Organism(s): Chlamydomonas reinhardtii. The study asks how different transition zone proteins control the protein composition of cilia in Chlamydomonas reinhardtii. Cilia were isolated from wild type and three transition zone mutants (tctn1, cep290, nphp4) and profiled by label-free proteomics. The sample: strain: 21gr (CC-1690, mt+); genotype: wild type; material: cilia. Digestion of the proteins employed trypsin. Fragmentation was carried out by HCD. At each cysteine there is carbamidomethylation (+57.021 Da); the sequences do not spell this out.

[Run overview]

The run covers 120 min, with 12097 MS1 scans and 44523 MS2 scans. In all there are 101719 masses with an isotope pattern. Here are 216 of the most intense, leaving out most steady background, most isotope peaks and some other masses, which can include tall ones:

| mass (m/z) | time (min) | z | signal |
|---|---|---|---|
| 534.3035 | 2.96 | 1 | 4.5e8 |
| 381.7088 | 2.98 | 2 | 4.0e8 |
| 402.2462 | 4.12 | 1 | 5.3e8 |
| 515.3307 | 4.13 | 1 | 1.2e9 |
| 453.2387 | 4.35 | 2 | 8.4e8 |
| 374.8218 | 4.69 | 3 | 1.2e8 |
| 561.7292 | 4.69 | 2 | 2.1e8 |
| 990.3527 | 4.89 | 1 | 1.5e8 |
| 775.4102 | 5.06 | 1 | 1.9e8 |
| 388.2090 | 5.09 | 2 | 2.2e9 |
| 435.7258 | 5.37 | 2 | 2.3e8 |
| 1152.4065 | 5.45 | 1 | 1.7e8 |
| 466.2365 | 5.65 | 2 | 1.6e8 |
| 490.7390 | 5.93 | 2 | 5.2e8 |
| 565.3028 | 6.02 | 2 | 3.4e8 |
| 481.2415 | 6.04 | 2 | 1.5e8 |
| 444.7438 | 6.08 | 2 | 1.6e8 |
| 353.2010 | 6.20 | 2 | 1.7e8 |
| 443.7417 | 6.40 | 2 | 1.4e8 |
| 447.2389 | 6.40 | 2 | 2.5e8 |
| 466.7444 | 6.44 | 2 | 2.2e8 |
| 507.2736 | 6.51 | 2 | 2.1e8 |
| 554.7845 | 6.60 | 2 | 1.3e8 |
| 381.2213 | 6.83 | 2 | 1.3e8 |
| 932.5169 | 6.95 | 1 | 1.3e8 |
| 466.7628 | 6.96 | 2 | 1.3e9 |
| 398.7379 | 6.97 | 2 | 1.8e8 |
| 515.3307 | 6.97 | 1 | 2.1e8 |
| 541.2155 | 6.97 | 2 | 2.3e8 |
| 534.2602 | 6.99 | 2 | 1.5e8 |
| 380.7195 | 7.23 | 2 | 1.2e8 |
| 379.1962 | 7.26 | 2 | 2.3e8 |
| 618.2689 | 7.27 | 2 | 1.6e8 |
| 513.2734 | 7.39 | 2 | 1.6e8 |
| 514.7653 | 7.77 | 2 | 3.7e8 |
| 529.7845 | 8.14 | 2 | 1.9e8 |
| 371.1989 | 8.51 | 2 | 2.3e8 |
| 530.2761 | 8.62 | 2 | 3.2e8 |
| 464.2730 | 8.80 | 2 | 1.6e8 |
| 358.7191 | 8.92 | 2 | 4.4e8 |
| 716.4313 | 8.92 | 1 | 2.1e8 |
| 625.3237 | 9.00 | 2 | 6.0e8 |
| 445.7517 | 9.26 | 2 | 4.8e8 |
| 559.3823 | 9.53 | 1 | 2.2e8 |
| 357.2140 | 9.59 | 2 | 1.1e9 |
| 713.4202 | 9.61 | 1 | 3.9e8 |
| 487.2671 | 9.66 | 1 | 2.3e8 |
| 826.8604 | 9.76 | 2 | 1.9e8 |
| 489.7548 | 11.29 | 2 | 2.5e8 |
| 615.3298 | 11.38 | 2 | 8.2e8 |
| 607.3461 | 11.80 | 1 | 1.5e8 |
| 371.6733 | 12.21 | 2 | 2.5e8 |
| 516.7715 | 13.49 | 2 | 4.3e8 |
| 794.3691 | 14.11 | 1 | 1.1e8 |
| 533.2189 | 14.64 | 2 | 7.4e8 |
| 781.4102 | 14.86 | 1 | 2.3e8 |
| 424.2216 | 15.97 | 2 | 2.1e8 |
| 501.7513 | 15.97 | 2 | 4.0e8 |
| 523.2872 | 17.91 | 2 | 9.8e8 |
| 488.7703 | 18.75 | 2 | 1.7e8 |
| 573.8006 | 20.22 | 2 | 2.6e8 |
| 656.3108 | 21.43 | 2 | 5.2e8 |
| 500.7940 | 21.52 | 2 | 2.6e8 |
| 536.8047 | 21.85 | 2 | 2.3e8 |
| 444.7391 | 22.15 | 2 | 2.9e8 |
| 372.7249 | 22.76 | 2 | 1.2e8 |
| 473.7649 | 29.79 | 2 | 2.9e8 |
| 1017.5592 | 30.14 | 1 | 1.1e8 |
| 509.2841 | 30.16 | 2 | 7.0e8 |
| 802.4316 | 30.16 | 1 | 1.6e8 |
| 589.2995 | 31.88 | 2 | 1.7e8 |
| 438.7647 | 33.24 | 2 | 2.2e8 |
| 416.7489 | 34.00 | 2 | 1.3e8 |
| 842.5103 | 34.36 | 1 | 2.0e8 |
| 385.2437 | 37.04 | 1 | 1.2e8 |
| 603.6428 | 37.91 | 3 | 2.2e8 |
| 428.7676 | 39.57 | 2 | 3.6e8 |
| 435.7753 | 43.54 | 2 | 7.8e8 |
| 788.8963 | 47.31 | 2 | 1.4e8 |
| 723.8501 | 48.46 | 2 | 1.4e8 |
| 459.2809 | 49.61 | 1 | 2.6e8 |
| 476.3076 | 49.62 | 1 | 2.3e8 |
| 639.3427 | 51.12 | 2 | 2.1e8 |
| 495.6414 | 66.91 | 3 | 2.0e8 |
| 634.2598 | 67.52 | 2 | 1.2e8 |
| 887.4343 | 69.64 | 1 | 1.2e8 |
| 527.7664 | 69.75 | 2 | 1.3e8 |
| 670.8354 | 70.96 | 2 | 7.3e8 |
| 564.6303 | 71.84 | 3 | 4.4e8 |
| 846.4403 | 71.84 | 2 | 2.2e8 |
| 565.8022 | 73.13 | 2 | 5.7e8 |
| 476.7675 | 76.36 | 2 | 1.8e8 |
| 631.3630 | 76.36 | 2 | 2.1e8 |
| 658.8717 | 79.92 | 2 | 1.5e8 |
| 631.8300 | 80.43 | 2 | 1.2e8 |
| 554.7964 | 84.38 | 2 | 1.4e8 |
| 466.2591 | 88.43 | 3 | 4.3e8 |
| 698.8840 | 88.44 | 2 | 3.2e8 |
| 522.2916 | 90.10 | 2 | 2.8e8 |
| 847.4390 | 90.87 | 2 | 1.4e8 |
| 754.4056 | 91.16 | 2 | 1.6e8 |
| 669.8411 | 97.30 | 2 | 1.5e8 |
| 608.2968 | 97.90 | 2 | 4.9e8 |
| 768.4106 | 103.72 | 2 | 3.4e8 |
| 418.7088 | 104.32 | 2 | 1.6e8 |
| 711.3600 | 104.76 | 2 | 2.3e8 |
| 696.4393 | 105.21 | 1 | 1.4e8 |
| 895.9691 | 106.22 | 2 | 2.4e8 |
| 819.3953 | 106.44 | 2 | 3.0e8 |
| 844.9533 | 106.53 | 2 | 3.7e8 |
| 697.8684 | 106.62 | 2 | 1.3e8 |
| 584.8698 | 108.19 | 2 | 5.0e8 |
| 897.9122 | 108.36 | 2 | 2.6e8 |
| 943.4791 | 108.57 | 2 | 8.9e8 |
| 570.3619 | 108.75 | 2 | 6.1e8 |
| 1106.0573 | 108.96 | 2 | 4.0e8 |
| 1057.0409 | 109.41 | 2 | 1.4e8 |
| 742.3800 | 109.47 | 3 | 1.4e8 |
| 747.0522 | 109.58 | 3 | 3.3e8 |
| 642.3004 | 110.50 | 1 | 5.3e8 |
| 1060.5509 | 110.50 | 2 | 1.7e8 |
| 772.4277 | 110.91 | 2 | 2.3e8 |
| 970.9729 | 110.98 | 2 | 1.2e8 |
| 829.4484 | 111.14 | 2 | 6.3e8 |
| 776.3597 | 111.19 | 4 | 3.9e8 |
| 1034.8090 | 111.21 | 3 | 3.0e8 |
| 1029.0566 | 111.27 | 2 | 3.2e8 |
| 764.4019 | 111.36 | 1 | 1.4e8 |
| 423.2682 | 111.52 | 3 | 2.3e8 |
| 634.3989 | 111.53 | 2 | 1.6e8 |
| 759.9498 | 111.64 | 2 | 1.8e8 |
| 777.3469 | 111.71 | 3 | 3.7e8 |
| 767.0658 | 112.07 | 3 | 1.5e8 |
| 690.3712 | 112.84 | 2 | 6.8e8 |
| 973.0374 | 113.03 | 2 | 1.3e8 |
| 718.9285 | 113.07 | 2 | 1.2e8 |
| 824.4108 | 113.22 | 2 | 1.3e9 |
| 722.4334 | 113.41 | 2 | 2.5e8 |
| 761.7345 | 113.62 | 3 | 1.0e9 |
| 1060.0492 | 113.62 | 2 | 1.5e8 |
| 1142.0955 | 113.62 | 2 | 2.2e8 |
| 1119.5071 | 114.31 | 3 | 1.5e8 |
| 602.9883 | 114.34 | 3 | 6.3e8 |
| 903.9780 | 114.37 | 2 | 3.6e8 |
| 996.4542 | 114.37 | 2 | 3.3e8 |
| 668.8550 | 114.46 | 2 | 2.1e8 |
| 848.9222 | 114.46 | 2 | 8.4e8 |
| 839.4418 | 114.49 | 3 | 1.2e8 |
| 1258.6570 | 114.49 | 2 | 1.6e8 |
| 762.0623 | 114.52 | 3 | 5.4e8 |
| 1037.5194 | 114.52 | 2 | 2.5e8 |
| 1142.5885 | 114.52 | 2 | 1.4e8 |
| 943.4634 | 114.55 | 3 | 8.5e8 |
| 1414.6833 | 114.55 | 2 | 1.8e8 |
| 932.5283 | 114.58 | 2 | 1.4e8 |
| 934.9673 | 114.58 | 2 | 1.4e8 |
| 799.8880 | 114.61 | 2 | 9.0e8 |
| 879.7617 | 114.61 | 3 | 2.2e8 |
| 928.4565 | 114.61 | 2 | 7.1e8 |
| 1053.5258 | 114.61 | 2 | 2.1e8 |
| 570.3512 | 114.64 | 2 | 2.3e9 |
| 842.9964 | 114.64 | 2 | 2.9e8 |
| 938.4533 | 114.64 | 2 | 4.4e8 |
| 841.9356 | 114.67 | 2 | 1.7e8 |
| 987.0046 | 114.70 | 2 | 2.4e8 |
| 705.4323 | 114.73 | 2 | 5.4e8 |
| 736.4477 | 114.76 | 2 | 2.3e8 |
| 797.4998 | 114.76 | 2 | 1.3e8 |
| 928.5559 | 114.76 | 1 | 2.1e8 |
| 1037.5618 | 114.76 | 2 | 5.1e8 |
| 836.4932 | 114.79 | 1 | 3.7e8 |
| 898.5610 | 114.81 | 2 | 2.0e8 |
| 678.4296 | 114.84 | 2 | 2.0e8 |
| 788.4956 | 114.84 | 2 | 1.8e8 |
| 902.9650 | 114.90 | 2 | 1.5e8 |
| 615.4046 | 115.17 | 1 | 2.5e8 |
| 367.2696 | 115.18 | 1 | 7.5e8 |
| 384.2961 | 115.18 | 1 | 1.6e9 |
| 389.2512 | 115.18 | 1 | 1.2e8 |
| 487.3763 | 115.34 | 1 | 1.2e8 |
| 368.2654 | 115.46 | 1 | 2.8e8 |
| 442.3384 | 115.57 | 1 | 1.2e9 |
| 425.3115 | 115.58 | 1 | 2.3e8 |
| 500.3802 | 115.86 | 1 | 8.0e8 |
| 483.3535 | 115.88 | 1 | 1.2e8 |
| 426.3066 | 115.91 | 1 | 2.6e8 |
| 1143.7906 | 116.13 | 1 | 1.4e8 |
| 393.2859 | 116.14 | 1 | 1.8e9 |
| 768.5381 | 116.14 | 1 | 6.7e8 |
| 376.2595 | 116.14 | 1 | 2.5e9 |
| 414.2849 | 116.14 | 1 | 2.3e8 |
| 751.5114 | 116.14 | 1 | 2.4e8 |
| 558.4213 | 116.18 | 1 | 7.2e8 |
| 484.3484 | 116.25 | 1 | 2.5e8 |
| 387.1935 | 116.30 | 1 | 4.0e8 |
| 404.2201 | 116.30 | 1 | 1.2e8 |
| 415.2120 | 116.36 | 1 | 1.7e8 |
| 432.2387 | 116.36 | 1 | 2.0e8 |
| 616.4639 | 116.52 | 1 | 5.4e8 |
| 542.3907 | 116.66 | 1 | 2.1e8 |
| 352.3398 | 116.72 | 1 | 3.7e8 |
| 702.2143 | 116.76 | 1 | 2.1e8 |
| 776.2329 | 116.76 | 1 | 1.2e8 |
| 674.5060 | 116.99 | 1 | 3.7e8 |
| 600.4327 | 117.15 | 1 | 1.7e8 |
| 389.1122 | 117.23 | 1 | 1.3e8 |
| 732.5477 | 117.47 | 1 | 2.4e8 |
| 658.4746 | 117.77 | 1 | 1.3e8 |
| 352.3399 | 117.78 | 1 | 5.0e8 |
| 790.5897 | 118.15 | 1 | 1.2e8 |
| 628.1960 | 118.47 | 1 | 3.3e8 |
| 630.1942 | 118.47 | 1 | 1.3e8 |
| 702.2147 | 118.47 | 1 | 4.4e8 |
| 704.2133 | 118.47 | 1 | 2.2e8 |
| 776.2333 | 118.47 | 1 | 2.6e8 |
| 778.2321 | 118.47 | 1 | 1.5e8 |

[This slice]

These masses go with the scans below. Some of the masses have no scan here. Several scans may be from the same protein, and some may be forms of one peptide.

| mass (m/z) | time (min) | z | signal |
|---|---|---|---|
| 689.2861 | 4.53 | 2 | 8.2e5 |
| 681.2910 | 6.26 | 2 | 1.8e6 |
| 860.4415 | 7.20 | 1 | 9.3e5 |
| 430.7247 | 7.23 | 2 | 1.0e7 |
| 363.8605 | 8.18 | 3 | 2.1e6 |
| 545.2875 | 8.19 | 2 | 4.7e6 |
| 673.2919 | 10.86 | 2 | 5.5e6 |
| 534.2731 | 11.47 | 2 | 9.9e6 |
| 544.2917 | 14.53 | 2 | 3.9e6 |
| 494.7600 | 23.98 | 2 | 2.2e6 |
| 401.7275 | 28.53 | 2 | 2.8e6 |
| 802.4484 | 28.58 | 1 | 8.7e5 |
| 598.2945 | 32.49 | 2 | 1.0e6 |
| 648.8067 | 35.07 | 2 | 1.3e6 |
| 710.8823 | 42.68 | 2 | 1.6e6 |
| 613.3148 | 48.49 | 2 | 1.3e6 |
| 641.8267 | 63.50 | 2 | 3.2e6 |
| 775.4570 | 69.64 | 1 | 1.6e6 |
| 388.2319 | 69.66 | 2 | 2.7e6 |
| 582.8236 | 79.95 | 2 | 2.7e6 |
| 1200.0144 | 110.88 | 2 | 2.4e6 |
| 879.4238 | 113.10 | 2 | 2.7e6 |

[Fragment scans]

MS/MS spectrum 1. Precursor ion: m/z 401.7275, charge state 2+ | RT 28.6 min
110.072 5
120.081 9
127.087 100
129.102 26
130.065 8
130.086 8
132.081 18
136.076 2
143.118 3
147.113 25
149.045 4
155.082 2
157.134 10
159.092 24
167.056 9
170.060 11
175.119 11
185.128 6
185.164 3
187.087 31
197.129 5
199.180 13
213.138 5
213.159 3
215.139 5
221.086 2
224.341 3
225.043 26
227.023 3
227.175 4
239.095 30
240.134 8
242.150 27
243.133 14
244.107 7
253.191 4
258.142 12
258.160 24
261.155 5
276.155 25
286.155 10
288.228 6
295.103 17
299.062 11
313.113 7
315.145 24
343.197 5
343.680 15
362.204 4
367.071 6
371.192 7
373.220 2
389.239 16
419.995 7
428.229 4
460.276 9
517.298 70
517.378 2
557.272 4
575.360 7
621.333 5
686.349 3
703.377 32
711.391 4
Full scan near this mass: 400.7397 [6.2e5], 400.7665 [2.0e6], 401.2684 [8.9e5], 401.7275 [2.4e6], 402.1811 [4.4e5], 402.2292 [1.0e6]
Fragment matches: 517.298 is y5, 703.377 is y6, 242.150 is internal-GAL, 129.102 is y1-H2O, 276.155 is y2, 147.113 is y1, 159.092 is imm. W, 315.145 is internal-WGA, 258.160 is a2, 389.239 is y3, 343.680 is y6-NH3(2+), 258.142 is y2-H2O, 286.155 is b2, 460.276 is y4, 130.086 is y1-NH3, 371.192 is internal-GALE, 428.229 is internal-WGAL, 686.349 is y6-NH3
Possible identities: {"VWGALEK": "99%"}
From: Dynein regulatory complex protein 1 (DRC1, P0DL09)

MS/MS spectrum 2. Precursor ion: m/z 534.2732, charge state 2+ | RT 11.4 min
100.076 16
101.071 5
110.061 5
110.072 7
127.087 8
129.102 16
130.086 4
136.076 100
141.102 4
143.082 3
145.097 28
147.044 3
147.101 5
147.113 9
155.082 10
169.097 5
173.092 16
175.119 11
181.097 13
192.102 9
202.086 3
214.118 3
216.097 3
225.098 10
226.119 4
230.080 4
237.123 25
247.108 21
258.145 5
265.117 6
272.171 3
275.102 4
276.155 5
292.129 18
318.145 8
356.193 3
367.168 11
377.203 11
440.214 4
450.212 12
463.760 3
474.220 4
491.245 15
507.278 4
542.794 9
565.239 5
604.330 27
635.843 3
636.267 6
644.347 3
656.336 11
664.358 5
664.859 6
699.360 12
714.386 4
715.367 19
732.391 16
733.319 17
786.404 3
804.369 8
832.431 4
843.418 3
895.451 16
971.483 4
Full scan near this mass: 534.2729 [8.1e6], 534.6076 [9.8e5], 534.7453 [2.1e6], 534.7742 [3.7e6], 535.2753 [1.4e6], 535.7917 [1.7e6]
Fragment matches: 136.076 is imm. Y, 145.097 is a2, 604.330 is y5, 237.123 is y4-H2O(2+), 247.108 is internal-TY-H2O, 715.367 is y6-NH3, 292.129 is internal-YQ, 173.092 is b2, 129.102 is y1-H2O, 732.391 is y6, 895.451 is y7, 491.245 is y4, 377.203 is y3, 155.082 is b2-H2O, 147.113 is y1, 318.145 is b3-H2O, 265.117 is internal-TY, 101.071 is imm. Q, 258.145 is y2-H2O, 276.155 is y2, 130.086 is y1-NH3, 474.220 is y4-NH3, 356.193 is internal-QLN, 216.097 is internal-NT
Possible identities: {"ATYQLNTEK": "99%"}
From: Dynein regulatory complex protein 1 (DRC1, P0DL09)

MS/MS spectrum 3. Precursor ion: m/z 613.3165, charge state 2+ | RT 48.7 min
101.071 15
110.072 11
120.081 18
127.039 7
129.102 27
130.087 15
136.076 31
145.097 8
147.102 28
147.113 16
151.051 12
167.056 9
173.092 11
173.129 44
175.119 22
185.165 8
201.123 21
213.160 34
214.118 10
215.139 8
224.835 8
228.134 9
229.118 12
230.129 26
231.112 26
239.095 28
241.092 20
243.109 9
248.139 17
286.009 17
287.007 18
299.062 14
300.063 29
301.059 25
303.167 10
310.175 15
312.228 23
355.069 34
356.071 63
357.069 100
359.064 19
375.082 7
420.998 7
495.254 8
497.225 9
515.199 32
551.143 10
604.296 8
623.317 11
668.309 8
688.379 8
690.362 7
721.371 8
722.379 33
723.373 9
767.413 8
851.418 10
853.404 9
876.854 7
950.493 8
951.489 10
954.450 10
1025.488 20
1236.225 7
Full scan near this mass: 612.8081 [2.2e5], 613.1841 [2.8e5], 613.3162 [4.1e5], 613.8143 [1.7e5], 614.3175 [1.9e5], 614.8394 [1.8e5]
Fragment matches: 722.379 is y6, 136.076 is imm. Y, 129.102 is y1-H2O, 120.081 is imm. F, 248.139 is a2, 147.113 is y1, 310.175 is y2, 101.071 is a1, 130.087 is y1-NH3, 623.317 is y5, 851.418 is y7, 950.493 is y8, 495.254 is y4
Possible identities: {"QFVEVQNAYK": "99%"}
From: Dynein regulatory complex protein 1 (DRC1, P0DL09)

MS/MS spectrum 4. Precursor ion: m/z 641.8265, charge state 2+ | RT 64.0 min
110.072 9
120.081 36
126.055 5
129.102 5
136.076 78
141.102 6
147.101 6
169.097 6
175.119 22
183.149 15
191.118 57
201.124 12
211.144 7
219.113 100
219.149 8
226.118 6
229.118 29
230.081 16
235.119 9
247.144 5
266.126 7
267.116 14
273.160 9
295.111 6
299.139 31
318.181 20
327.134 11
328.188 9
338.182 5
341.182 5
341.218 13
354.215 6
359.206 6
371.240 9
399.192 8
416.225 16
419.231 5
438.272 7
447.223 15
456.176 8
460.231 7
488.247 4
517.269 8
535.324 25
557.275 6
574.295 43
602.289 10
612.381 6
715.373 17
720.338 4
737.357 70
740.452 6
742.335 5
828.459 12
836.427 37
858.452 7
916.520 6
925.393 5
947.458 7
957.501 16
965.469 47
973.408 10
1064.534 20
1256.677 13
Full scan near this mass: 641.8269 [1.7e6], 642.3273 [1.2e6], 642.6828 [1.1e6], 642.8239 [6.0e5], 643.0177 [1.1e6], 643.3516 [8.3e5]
Fragment matches: 219.113 is b2, 136.076 is imm. Y, 737.357 is y7, 191.118 is a2, 965.469 is y9, 574.295 is y6, 836.427 is y8, 120.081 is imm. F, 229.118 is internal-VE, 175.119 is y1, 1064.534 is y10, 318.181 is b3, 416.225 is y4, 447.223 is b4, 201.124 is internal-VE-CO, 328.188 is internal-VEV, 517.269 is y5, 219.149 is internal-FV-CO, 947.458 is y9-H2O, 359.206 is y3, 419.231 is a4, 247.144 is internal-FV, 720.338 is y7-NH3
Possible identities: {"AFVEVYGTGPSR": "99%"}
From: Dynein regulatory complex protein 1 (DRC1, P0DL09)

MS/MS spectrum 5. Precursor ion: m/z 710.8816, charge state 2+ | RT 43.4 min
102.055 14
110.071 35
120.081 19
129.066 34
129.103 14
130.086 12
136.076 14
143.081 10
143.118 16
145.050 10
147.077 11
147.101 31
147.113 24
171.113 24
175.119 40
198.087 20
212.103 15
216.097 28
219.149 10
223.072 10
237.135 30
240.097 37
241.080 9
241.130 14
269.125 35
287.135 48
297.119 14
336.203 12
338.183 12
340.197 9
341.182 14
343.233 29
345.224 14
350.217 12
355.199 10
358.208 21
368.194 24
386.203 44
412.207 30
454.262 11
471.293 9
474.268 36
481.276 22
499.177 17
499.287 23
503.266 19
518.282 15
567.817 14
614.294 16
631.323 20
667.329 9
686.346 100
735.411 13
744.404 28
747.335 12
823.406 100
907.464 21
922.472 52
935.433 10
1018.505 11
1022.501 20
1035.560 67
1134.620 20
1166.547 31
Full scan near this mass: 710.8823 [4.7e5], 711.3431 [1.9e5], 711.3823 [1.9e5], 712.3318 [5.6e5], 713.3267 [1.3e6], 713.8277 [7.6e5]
Fragment matches: 823.406 is y7, 686.346 is y6, 1035.560 is y9, 922.472 is y8, 287.135 is b4, 386.203 is b5, 175.119 is y1, 474.268 is y4, 110.071 is imm. H, 269.125 is b4-H2O, 412.207 is y7(2+), 237.135 is internal-VH, 216.097 is b3, 171.113 is internal-AV, 368.194 is b5-H2O, 499.287 is b6, 481.276 is b6-H2O, 358.208 is a5, 198.087 is b3-H2O, 1134.620 is y10, 143.118 is internal-AV-CO, 518.282 is y9(2+), 345.224 is y3, 567.817 is y10(2+), 102.055 is imm. E, 735.411 is b8, 350.217 is internal-LVH, 471.293 is a6
Possible identities: {"GGTAVLVHPDEAVR": "99%"}
From: Dynein regulatory complex protein 1 (DRC1, P0DL09)

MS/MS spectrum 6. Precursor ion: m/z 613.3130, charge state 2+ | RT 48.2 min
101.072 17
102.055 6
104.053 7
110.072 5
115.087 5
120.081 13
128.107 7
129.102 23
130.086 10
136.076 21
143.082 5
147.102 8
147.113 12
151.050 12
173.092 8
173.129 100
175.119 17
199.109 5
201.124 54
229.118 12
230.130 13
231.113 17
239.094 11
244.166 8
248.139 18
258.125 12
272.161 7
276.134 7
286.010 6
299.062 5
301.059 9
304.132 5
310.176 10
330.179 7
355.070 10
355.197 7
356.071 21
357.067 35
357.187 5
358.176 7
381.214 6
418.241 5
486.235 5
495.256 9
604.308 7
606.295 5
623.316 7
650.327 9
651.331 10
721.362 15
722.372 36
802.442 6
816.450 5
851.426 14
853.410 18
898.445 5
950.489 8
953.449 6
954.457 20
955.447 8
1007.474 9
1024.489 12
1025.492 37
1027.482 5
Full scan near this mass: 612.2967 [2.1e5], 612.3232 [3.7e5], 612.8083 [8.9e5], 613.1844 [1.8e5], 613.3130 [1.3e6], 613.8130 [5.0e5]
The same precursor as scan 3. The peaks in common include scan 3's y1, y2, y4, y5, y7 and y8.
Fragment matches: 129.102 is y1-H2O, 136.076 is imm. Y, 248.139 is a2, 101.072 is a1, 851.426 is y7, 120.081 is imm. F, 147.113 is y1, 258.125 is b2-H2O, 130.086 is y1-NH3, 310.176 is y2, 495.256 is y4, 950.489 is y8, 358.176 is b3-NH3, 604.308 is prec-H2O(2+), 276.134 is b2, 623.316 is y5, 381.214 is y3, 102.055 is imm. E, 486.235 is b4-H2O, 898.445 is b8-H2O
Possible identities: {"QFVEVQNAYK": "99%"}
From: Dynein regulatory complex protein 1 (DRC1, P0DL09)
Probably co-isolated: TVATMATMATAR (2+), giving 175.119 is y1, 201.124 is b2, 272.161 is b3, 418.241 is y4, 650.327 is y6, 721.362 is y7, 953.449 is y9, 1024.489 is y10

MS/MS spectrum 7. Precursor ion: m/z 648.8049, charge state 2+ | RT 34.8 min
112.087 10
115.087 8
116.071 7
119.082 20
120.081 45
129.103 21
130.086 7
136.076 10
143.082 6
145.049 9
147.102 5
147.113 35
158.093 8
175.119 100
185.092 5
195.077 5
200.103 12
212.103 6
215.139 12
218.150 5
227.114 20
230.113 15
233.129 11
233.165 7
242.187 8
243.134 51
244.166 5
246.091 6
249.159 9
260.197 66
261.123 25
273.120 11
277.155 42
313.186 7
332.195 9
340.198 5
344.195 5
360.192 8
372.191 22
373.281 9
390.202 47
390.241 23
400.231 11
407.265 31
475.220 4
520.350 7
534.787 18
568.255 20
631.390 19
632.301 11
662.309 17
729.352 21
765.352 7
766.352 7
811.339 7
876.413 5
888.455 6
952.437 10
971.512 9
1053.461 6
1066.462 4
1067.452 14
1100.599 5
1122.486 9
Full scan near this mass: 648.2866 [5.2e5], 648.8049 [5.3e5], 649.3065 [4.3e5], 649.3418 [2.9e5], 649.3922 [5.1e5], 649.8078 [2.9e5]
Fragment matches: 175.119 is y1, 120.081 is imm. F, 729.352 is b6, 227.114 is b2-NH3, 568.255 is y4, 273.120 is y2-NH3, 112.087 is imm. R-NH3, 1122.486 is b9, 158.093 is y1-NH3, 811.339 is y6, 1053.461 is y8, 340.198 is b3-NH3, 876.413 is b7
Possible identities: {"SRLEQDFMDR": "99%"}
From: Dynein regulatory complex protein 1 (DRC1, P0DL09)

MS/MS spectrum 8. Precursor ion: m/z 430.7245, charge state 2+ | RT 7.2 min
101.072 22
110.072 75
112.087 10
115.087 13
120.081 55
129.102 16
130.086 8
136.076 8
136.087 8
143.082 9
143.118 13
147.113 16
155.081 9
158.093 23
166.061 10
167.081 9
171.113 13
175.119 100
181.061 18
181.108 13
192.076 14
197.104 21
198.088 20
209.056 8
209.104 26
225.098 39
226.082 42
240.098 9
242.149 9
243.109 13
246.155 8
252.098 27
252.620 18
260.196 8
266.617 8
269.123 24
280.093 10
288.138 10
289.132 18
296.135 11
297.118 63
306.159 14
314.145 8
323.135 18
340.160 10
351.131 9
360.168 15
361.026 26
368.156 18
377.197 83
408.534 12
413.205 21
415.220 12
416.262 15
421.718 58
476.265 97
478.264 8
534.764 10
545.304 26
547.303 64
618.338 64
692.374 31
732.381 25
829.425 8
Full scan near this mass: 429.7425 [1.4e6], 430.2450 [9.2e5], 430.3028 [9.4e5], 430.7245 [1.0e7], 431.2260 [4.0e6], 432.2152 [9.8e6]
Fragment matches: 175.119 is y1, 476.265 is y4, 377.197 is y3, 547.303 is y5, 618.338 is y6, 297.118 is b3-NH3, 421.718 is prec-H2O(2+), 226.082 is b2-NH3, 225.098 is b2-H2O, 732.381 is y7, 158.093 is y1-NH3, 101.072 is a1, 368.156 is b4-NH3, 289.132 is y2-NH3, 360.168 is y3-NH3, 306.159 is y2, 243.109 is b2, 115.087 is internal-AA-CO, 171.113 is internal-AV, 143.118 is internal-AV-CO, 296.135 is b3-H2O, 112.087 is imm. R-NH3, 242.149 is internal-AAV, 143.082 is internal-AA, 314.145 is b3
Possible identities: {"QNAAVAMR": "99%"}
From: Dynein regulatory complex protein 1 (DRC1, P0DL09)

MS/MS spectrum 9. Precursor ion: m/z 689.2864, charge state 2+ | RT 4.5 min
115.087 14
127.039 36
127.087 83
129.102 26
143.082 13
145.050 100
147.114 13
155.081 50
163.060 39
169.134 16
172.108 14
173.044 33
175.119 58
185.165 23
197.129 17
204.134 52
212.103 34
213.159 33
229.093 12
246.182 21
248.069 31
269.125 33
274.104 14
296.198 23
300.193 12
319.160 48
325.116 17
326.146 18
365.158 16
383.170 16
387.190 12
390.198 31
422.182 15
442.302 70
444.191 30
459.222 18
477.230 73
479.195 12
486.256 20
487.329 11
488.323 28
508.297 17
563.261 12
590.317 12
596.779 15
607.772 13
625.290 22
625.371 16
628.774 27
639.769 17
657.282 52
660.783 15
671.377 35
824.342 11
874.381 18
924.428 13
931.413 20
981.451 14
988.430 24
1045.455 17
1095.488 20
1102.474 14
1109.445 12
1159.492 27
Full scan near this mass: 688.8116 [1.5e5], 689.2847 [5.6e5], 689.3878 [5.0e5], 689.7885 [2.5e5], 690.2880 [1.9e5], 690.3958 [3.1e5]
Fragment matches: 127.087 is a2, 175.119 is y1, 155.081 is b2, 212.103 is b3, 269.125 is b4, 1159.492 is y15-CH4SO, 988.430 is y12-CH4SO, 326.146 is b5, 874.381 is y10-CH4SO, 1045.455 is y13-CH4SO, 365.158 is b6-H2O, 383.170 is b6, 422.182 is b7-H2O, 1102.474 is y14-CH4SO, 1109.445 is y13, 479.195 is b8-H2O, 229.093 is internal-GGGG, 563.261 is y5, 824.342 is y8
Possible identities: {"GPGGGGGGGGGM[Oxidation]SGPM[Oxidation]R": "98%"}
From: Dynein regulatory complex protein 1 (DRC1, P0DL09)

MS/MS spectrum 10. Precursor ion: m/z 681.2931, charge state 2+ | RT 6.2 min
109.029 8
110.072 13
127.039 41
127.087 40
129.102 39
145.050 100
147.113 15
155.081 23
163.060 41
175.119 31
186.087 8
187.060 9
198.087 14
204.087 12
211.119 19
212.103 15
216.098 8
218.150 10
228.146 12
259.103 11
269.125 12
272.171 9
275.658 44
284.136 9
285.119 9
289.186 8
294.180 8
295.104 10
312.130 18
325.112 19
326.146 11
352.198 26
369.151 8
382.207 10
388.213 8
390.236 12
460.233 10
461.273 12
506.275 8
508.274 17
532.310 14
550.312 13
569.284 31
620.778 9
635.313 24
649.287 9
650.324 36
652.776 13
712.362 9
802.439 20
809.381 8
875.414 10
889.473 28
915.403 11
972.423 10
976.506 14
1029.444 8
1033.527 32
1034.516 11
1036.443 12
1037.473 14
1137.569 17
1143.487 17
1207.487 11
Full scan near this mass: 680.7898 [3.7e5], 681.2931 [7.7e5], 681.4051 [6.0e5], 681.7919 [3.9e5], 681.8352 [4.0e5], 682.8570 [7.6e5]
Compared with scan 9, this peptide measures about 15.99 Da lighter. Shared peaks include that scan's b2, b3, b4, b5 and y1.
Fragment matches: 127.087 is a2, 175.119 is y1, 155.081 is b2, 212.103 is b3, 652.776 is y16(2+), 269.125 is b4, 1207.487 is y15, 326.146 is b5, 460.233 is y4, 620.778 is y16-CH4SO(2+), 649.287 is prec-CH4SO(2+)
Possible identities: {"GPGGGGGGGGGM[Oxidation]SGPMR": "85%"}
From: Dynein regulatory complex protein 1 (DRC1, P0DL09)
Probably co-isolated: GGGSAGSSGGGVAATAAK (2+), giving 147.113 is y1, 218.150 is y2, 259.103 is b4, 289.186 is y3, 390.236 is y4, 461.273 is y5, 532.310 is y6, 802.439 is y10, 889.473 is y11, 976.506 is y12, 1033.527 is y13

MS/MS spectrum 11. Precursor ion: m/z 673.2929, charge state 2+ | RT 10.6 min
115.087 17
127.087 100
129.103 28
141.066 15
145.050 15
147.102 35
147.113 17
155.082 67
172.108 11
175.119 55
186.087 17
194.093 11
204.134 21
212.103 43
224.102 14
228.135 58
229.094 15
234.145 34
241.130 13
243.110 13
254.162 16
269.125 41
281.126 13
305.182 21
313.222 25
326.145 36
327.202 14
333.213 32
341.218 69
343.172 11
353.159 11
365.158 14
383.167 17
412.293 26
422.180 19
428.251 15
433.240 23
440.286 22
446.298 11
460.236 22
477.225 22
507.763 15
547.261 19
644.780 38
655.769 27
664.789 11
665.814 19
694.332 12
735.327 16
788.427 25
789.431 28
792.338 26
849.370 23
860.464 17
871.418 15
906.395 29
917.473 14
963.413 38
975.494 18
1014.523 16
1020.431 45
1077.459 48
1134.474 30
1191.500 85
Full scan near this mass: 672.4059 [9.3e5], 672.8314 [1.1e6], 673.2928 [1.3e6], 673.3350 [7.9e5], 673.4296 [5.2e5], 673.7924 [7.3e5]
Against scan 10, this peptide measures about 16.00 Da lighter. The peaks in common include that scan's b2, b3, b4, b5, y1 and y4. Shifted by that mass, divided by the ion's charge: scan 10's y15 to 1191.500, y16(2+) to 644.780.
Fragment matches: 127.087 is a2, 1191.500 is y15, 155.082 is b2, 175.119 is y1, 1077.459 is y13, 1020.431 is y12, 212.103 is b3, 269.125 is b4, 963.413 is y11, 644.780 is y16(2+), 326.145 is b5, 1134.474 is y14, 906.395 is y10, 849.370 is y9, 460.236 is y4, 547.261 is y5, 422.180 is b7-H2O, 383.167 is b6, 735.327 is y7, 229.094 is internal-GGGG, 365.158 is b6-H2O, 241.130 is a4, 194.093 is b3-H2O
Possible identities: {"GPGGGGGGGGGMSGPMR": "99%"}
From: Dynein regulatory complex protein 1 (DRC1, P0DL09)
Probably co-isolated: GGAGGADAGGGALGATGK (2+), giving 147.113 is y1, 186.087 is b3, 204.134 is y2, 243.110 is b4, 305.182 is y3, 433.240 is y5, 788.427 is y10

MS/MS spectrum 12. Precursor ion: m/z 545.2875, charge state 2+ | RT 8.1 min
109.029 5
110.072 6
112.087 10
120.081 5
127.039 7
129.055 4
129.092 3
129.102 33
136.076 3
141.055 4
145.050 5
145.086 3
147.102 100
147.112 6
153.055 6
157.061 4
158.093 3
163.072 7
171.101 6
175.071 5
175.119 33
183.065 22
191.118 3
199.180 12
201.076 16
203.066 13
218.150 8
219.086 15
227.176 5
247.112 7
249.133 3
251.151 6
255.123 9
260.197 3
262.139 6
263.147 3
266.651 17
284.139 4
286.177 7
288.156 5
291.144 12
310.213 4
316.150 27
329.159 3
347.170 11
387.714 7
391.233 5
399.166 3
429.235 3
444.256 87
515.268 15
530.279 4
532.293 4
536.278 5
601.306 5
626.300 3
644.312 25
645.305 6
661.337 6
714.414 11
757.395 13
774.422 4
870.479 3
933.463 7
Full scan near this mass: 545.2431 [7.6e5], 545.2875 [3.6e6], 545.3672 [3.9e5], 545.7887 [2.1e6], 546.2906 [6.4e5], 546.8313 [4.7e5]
Fragment matches: 444.256 is y7(2+), 175.119 is y1, 316.150 is b3, 644.312 is y5-NH3, 266.651 is y4(2+), 515.268 is y4-NH3, 757.395 is y6-NH3, 203.066 is b2, 199.180 is internal-LL-CO, 112.087 is imm. R-NH3, 387.714 is y6(2+), 645.305 is b6, 661.337 is y5, 175.071 is a2, 536.278 is prec-H2O(2+), 227.176 is internal-LL, 288.156 is a3, 532.293 is y4, 774.422 is y6, 158.093 is y1-NH3, 870.479 is y7-NH3, 429.235 is b4
Possible identities: {"SDLLESNRR": "99%"}
From: Dynein regulatory complex protein 1 (DRC1, P0DL09)

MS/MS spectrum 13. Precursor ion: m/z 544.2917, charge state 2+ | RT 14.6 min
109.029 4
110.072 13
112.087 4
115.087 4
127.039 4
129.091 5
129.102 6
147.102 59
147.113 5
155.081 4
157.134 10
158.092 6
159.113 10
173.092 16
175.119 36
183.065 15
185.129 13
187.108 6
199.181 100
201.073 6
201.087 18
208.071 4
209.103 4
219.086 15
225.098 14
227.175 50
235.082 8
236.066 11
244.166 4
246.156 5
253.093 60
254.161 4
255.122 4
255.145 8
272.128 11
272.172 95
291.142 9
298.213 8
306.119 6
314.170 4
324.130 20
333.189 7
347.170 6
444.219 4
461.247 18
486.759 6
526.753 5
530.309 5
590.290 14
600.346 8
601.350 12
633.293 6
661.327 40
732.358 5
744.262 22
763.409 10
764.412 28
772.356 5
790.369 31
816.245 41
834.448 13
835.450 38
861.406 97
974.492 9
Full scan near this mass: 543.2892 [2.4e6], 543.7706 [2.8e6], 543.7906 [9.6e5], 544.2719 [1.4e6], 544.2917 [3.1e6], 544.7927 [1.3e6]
Fragment matches: 199.181 is a2, 861.406 is y8, 227.175 is b2, 661.327 is y6, 175.119 is y1, 790.369 is y7, 461.247 is y4, 590.290 is y5, 974.492 is y9, 298.213 is b3, 333.189 is y3, 158.092 is y1-NH3, 772.356 is y7-H2O, 246.156 is y2, 314.170 is internal-LAE, 444.219 is y4-NH3, 112.087 is imm. R-NH3
Possible identities: {"LLAEAEQSAR": "99%"}
From: Dynein regulatory complex protein 1 (DRC1, P0DL09)
Probably co-isolated: DHAYASGIRP (2+), giving 253.093 is b2, 272.172 is y2, 324.130 is b3, 600.346 is y6, 763.409 is y7, 834.448 is y8

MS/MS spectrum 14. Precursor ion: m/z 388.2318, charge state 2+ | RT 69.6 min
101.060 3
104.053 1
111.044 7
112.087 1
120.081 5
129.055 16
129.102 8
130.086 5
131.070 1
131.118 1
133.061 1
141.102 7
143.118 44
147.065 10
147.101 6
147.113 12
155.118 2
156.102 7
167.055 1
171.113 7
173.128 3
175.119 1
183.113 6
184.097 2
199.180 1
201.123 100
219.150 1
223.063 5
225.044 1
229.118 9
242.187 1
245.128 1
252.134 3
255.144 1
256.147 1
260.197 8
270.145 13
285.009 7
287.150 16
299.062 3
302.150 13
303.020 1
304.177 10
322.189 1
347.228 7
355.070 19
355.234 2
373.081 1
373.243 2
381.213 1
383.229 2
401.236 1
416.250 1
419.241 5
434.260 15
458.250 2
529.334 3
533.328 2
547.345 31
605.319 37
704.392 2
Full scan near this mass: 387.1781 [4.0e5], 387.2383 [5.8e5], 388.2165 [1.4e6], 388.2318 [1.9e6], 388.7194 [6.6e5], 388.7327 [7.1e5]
Fragment matches: 201.123 is a2, 547.345 is y5, 434.260 is y4, 147.113 is y1, 229.118 is b2, 129.102 is y1-H2O, 260.197 is y2, 347.228 is y3, 130.086 is y1-NH3, 529.334 is y5-H2O, 416.250 is y4-H2O, 242.187 is y2-H2O, 401.236 is internal-ILSS
Possible identities: {"DILSSLK": "90%"}
From: Dynein regulatory complex protein 1 (DRC1, P0DL09)

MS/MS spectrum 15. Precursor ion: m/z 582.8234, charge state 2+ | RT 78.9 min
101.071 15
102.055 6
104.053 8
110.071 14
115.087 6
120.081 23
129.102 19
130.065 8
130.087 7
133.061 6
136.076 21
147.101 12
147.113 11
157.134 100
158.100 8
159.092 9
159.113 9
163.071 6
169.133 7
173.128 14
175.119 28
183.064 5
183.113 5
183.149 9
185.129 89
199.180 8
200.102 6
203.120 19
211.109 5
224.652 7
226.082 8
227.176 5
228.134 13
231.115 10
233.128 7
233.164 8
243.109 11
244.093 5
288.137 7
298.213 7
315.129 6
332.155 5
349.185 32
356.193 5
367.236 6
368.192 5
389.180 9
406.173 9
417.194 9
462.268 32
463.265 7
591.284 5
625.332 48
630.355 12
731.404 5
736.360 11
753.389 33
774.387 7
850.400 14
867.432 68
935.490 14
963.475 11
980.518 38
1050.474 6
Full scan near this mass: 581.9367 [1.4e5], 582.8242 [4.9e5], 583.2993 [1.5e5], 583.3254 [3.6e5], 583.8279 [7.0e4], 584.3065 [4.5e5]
Fragment matches: 157.134 is a2, 185.129 is b2, 867.432 is y7, 625.332 is y5, 980.518 is y8, 753.389 is y6, 462.268 is y4, 349.185 is y3, 175.119 is y1, 136.076 is imm. Y, 101.071 is imm. Q, 850.400 is y7-NH3, 228.134 is internal-LN, 736.360 is y6-NH3, 243.109 is internal-NQ, 406.173 is internal-NQY, 199.180 is internal-LL-CO, 298.213 is b3, 332.155 is y3-NH3, 356.193 is internal-LNQ, 227.176 is internal-LL, 368.192 is y6-H2O(2+)
Possible identities: {"ALLNQYLSSR": "99%"}
From: Dynein regulatory complex protein 1 (DRC1, P0DL09)

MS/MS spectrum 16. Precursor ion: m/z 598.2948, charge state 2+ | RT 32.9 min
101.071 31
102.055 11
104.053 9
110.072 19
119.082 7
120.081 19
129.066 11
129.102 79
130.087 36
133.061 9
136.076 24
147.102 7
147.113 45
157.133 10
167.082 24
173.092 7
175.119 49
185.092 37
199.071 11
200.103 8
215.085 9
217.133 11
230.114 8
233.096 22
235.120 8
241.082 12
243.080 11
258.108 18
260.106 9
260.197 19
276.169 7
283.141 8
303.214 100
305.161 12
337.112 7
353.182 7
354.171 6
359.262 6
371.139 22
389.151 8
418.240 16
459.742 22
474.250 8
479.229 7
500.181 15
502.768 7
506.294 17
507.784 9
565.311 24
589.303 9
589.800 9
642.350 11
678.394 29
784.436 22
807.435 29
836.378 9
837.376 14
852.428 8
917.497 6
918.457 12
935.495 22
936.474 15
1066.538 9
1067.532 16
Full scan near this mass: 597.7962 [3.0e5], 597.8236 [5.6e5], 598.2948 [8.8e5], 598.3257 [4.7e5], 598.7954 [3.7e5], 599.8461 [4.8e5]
Fragment matches: 303.214 is y2, 175.119 is y1, 101.071 is imm. Q, 678.394 is y5, 807.435 is y6, 565.311 is y4, 935.495 is y7, 233.096 is a2, 371.139 is b3-H2O, 459.742 is y7-NH3(2+), 120.081 is imm. F, 418.240 is y3, 500.181 is b4-H2O, 243.080 is b2-H2O, 102.055 is a1, 104.053 is imm. M, 1066.538 is y8, 389.151 is b3
Possible identities: {"EMQELFDKR": "99%"}
From: Dynein regulatory complex protein 1 (DRC1, P0DL09)

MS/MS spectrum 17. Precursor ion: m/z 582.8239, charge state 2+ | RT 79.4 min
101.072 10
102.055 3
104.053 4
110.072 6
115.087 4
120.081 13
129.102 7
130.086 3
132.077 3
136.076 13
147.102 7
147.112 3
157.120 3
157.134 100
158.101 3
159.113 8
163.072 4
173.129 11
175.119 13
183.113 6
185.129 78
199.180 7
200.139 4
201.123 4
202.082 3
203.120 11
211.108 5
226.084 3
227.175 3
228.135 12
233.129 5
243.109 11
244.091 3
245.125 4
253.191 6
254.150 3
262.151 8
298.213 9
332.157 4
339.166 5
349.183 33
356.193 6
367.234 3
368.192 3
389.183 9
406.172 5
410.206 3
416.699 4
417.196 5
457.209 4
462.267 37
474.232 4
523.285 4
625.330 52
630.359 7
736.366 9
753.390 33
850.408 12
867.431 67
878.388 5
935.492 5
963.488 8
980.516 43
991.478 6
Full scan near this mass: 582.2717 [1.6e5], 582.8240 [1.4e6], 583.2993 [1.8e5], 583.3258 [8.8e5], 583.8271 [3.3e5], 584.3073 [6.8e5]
The same precursor as scan 15. Recurring here: that scan's b3, y1, y3, y4, y5, y6, y7 and y8.
Fragment matches: 157.134 is a2, 185.129 is b2, 867.431 is y7, 625.330 is y5, 980.516 is y8, 462.267 is y4, 349.183 is y3, 753.390 is y6, 136.076 is imm. Y, 175.119 is y1, 228.135 is internal-LN, 850.408 is y7-NH3, 173.129 is internal-LS-CO, 243.109 is internal-NQ, 101.072 is imm. Q, 298.213 is b3, 736.366 is y6-NH3, 262.151 is y2, 963.488 is y8-NH3, 199.180 is internal-LL-CO, 183.113 is internal-LS-H2O, 356.193 is internal-LNQ, 406.172 is internal-NQY, 523.285 is b5-NH3, 332.157 is y3-NH3, 201.123 is internal-LS, 245.125 is y2-NH3, 200.139 is internal-LN-CO, 227.175 is internal-LL, 368.192 is y6-H2O(2+)
Possible identities: {"ALLNQYLSSR": "99%"}
From: Dynein regulatory complex protein 1 (DRC1, P0DL09)

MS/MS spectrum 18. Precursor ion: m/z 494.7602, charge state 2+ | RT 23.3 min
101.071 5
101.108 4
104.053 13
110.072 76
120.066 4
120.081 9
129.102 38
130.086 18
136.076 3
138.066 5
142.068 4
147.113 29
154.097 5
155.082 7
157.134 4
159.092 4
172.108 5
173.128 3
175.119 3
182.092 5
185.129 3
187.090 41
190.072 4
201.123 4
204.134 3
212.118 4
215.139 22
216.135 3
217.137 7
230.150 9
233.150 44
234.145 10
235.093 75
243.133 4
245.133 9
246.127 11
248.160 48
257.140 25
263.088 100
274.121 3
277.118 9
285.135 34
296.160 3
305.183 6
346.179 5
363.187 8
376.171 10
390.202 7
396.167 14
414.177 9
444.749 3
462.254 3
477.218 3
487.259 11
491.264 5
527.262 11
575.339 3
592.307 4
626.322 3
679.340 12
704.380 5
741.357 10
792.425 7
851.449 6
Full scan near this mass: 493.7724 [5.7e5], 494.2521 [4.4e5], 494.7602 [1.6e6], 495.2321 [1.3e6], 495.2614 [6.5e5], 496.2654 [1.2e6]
Fragment matches: 110.072 is imm. H, 248.160 is y2, 129.102 is y1-H2O, 285.135 is b2, 147.113 is y1, 257.140 is a2, 130.086 is y1-NH3, 396.167 is b3-H2O, 527.262 is b4, 741.357 is b6, 414.177 is b3, 120.081 is imm. F, 230.150 is y2-H2O, 363.187 is y3, 390.202 is internal-FEL, 851.449 is y7, 704.380 is y6, 101.108 is imm. K, 462.254 is y4, 575.339 is y5
Possible identities: {"HFELVDTK": "99%"}
From: Dynein regulatory complex protein 1 (DRC1, P0DL09)

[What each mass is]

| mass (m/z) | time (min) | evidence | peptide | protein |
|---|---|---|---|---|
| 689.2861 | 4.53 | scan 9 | GPGGGGGGGGGM[Oxidation]SGPM[Oxidation]R | DRC1 |
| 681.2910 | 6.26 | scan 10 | GPGGGGGGGGGM[Oxidation]SGPMR | DRC1 |
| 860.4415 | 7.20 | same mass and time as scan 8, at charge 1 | QNAAVAMR | DRC1 |
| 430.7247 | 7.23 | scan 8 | QNAAVAMR | DRC1 |
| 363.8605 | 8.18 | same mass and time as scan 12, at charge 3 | SDLLESNRR | DRC1 |
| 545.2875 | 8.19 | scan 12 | SDLLESNRR | DRC1 |
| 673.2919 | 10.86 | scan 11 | GPGGGGGGGGGMSGPMR | DRC1 |
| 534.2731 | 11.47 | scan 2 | ATYQLNTEK | DRC1 |
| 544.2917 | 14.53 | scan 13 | LLAEAEQSAR | DRC1 |
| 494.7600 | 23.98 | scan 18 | HFELVDTK | DRC1 |
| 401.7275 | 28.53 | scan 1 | VWGALEK | DRC1 |
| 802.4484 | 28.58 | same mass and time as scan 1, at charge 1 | VWGALEK | DRC1 |
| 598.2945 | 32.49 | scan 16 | EMQELFDKR | DRC1 |
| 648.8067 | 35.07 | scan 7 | SRLEQDFMDR | DRC1 |
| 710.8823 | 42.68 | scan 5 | GGTAVLVHPDEAVR | DRC1 |
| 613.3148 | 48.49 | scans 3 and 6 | QFVEVQNAYK | DRC1 |
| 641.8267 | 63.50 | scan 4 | AFVEVYGTGPSR | DRC1 |
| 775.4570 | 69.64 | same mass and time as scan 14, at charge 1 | DILSSLK | DRC1 |
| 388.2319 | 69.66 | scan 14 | DILSSLK | DRC1 |
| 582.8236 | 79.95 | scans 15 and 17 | ALLNQYLSSR | DRC1 |
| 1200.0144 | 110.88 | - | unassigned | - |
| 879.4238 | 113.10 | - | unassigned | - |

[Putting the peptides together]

- Scans 1, 2, 3, 4, 5, 6, 7, 8, 9, 10, 11, 12, 13, 14, 15, 16, 17 and 18: 14 peptides of Dynein regulatory complex protein 1 (DRC1, P0DL09). These scans cover residues 99-116, 186-195, 210-237, 283-291, 322-328, 365-372, 564-577, 581-609, 639-645 and 676-685 of its 698 residues.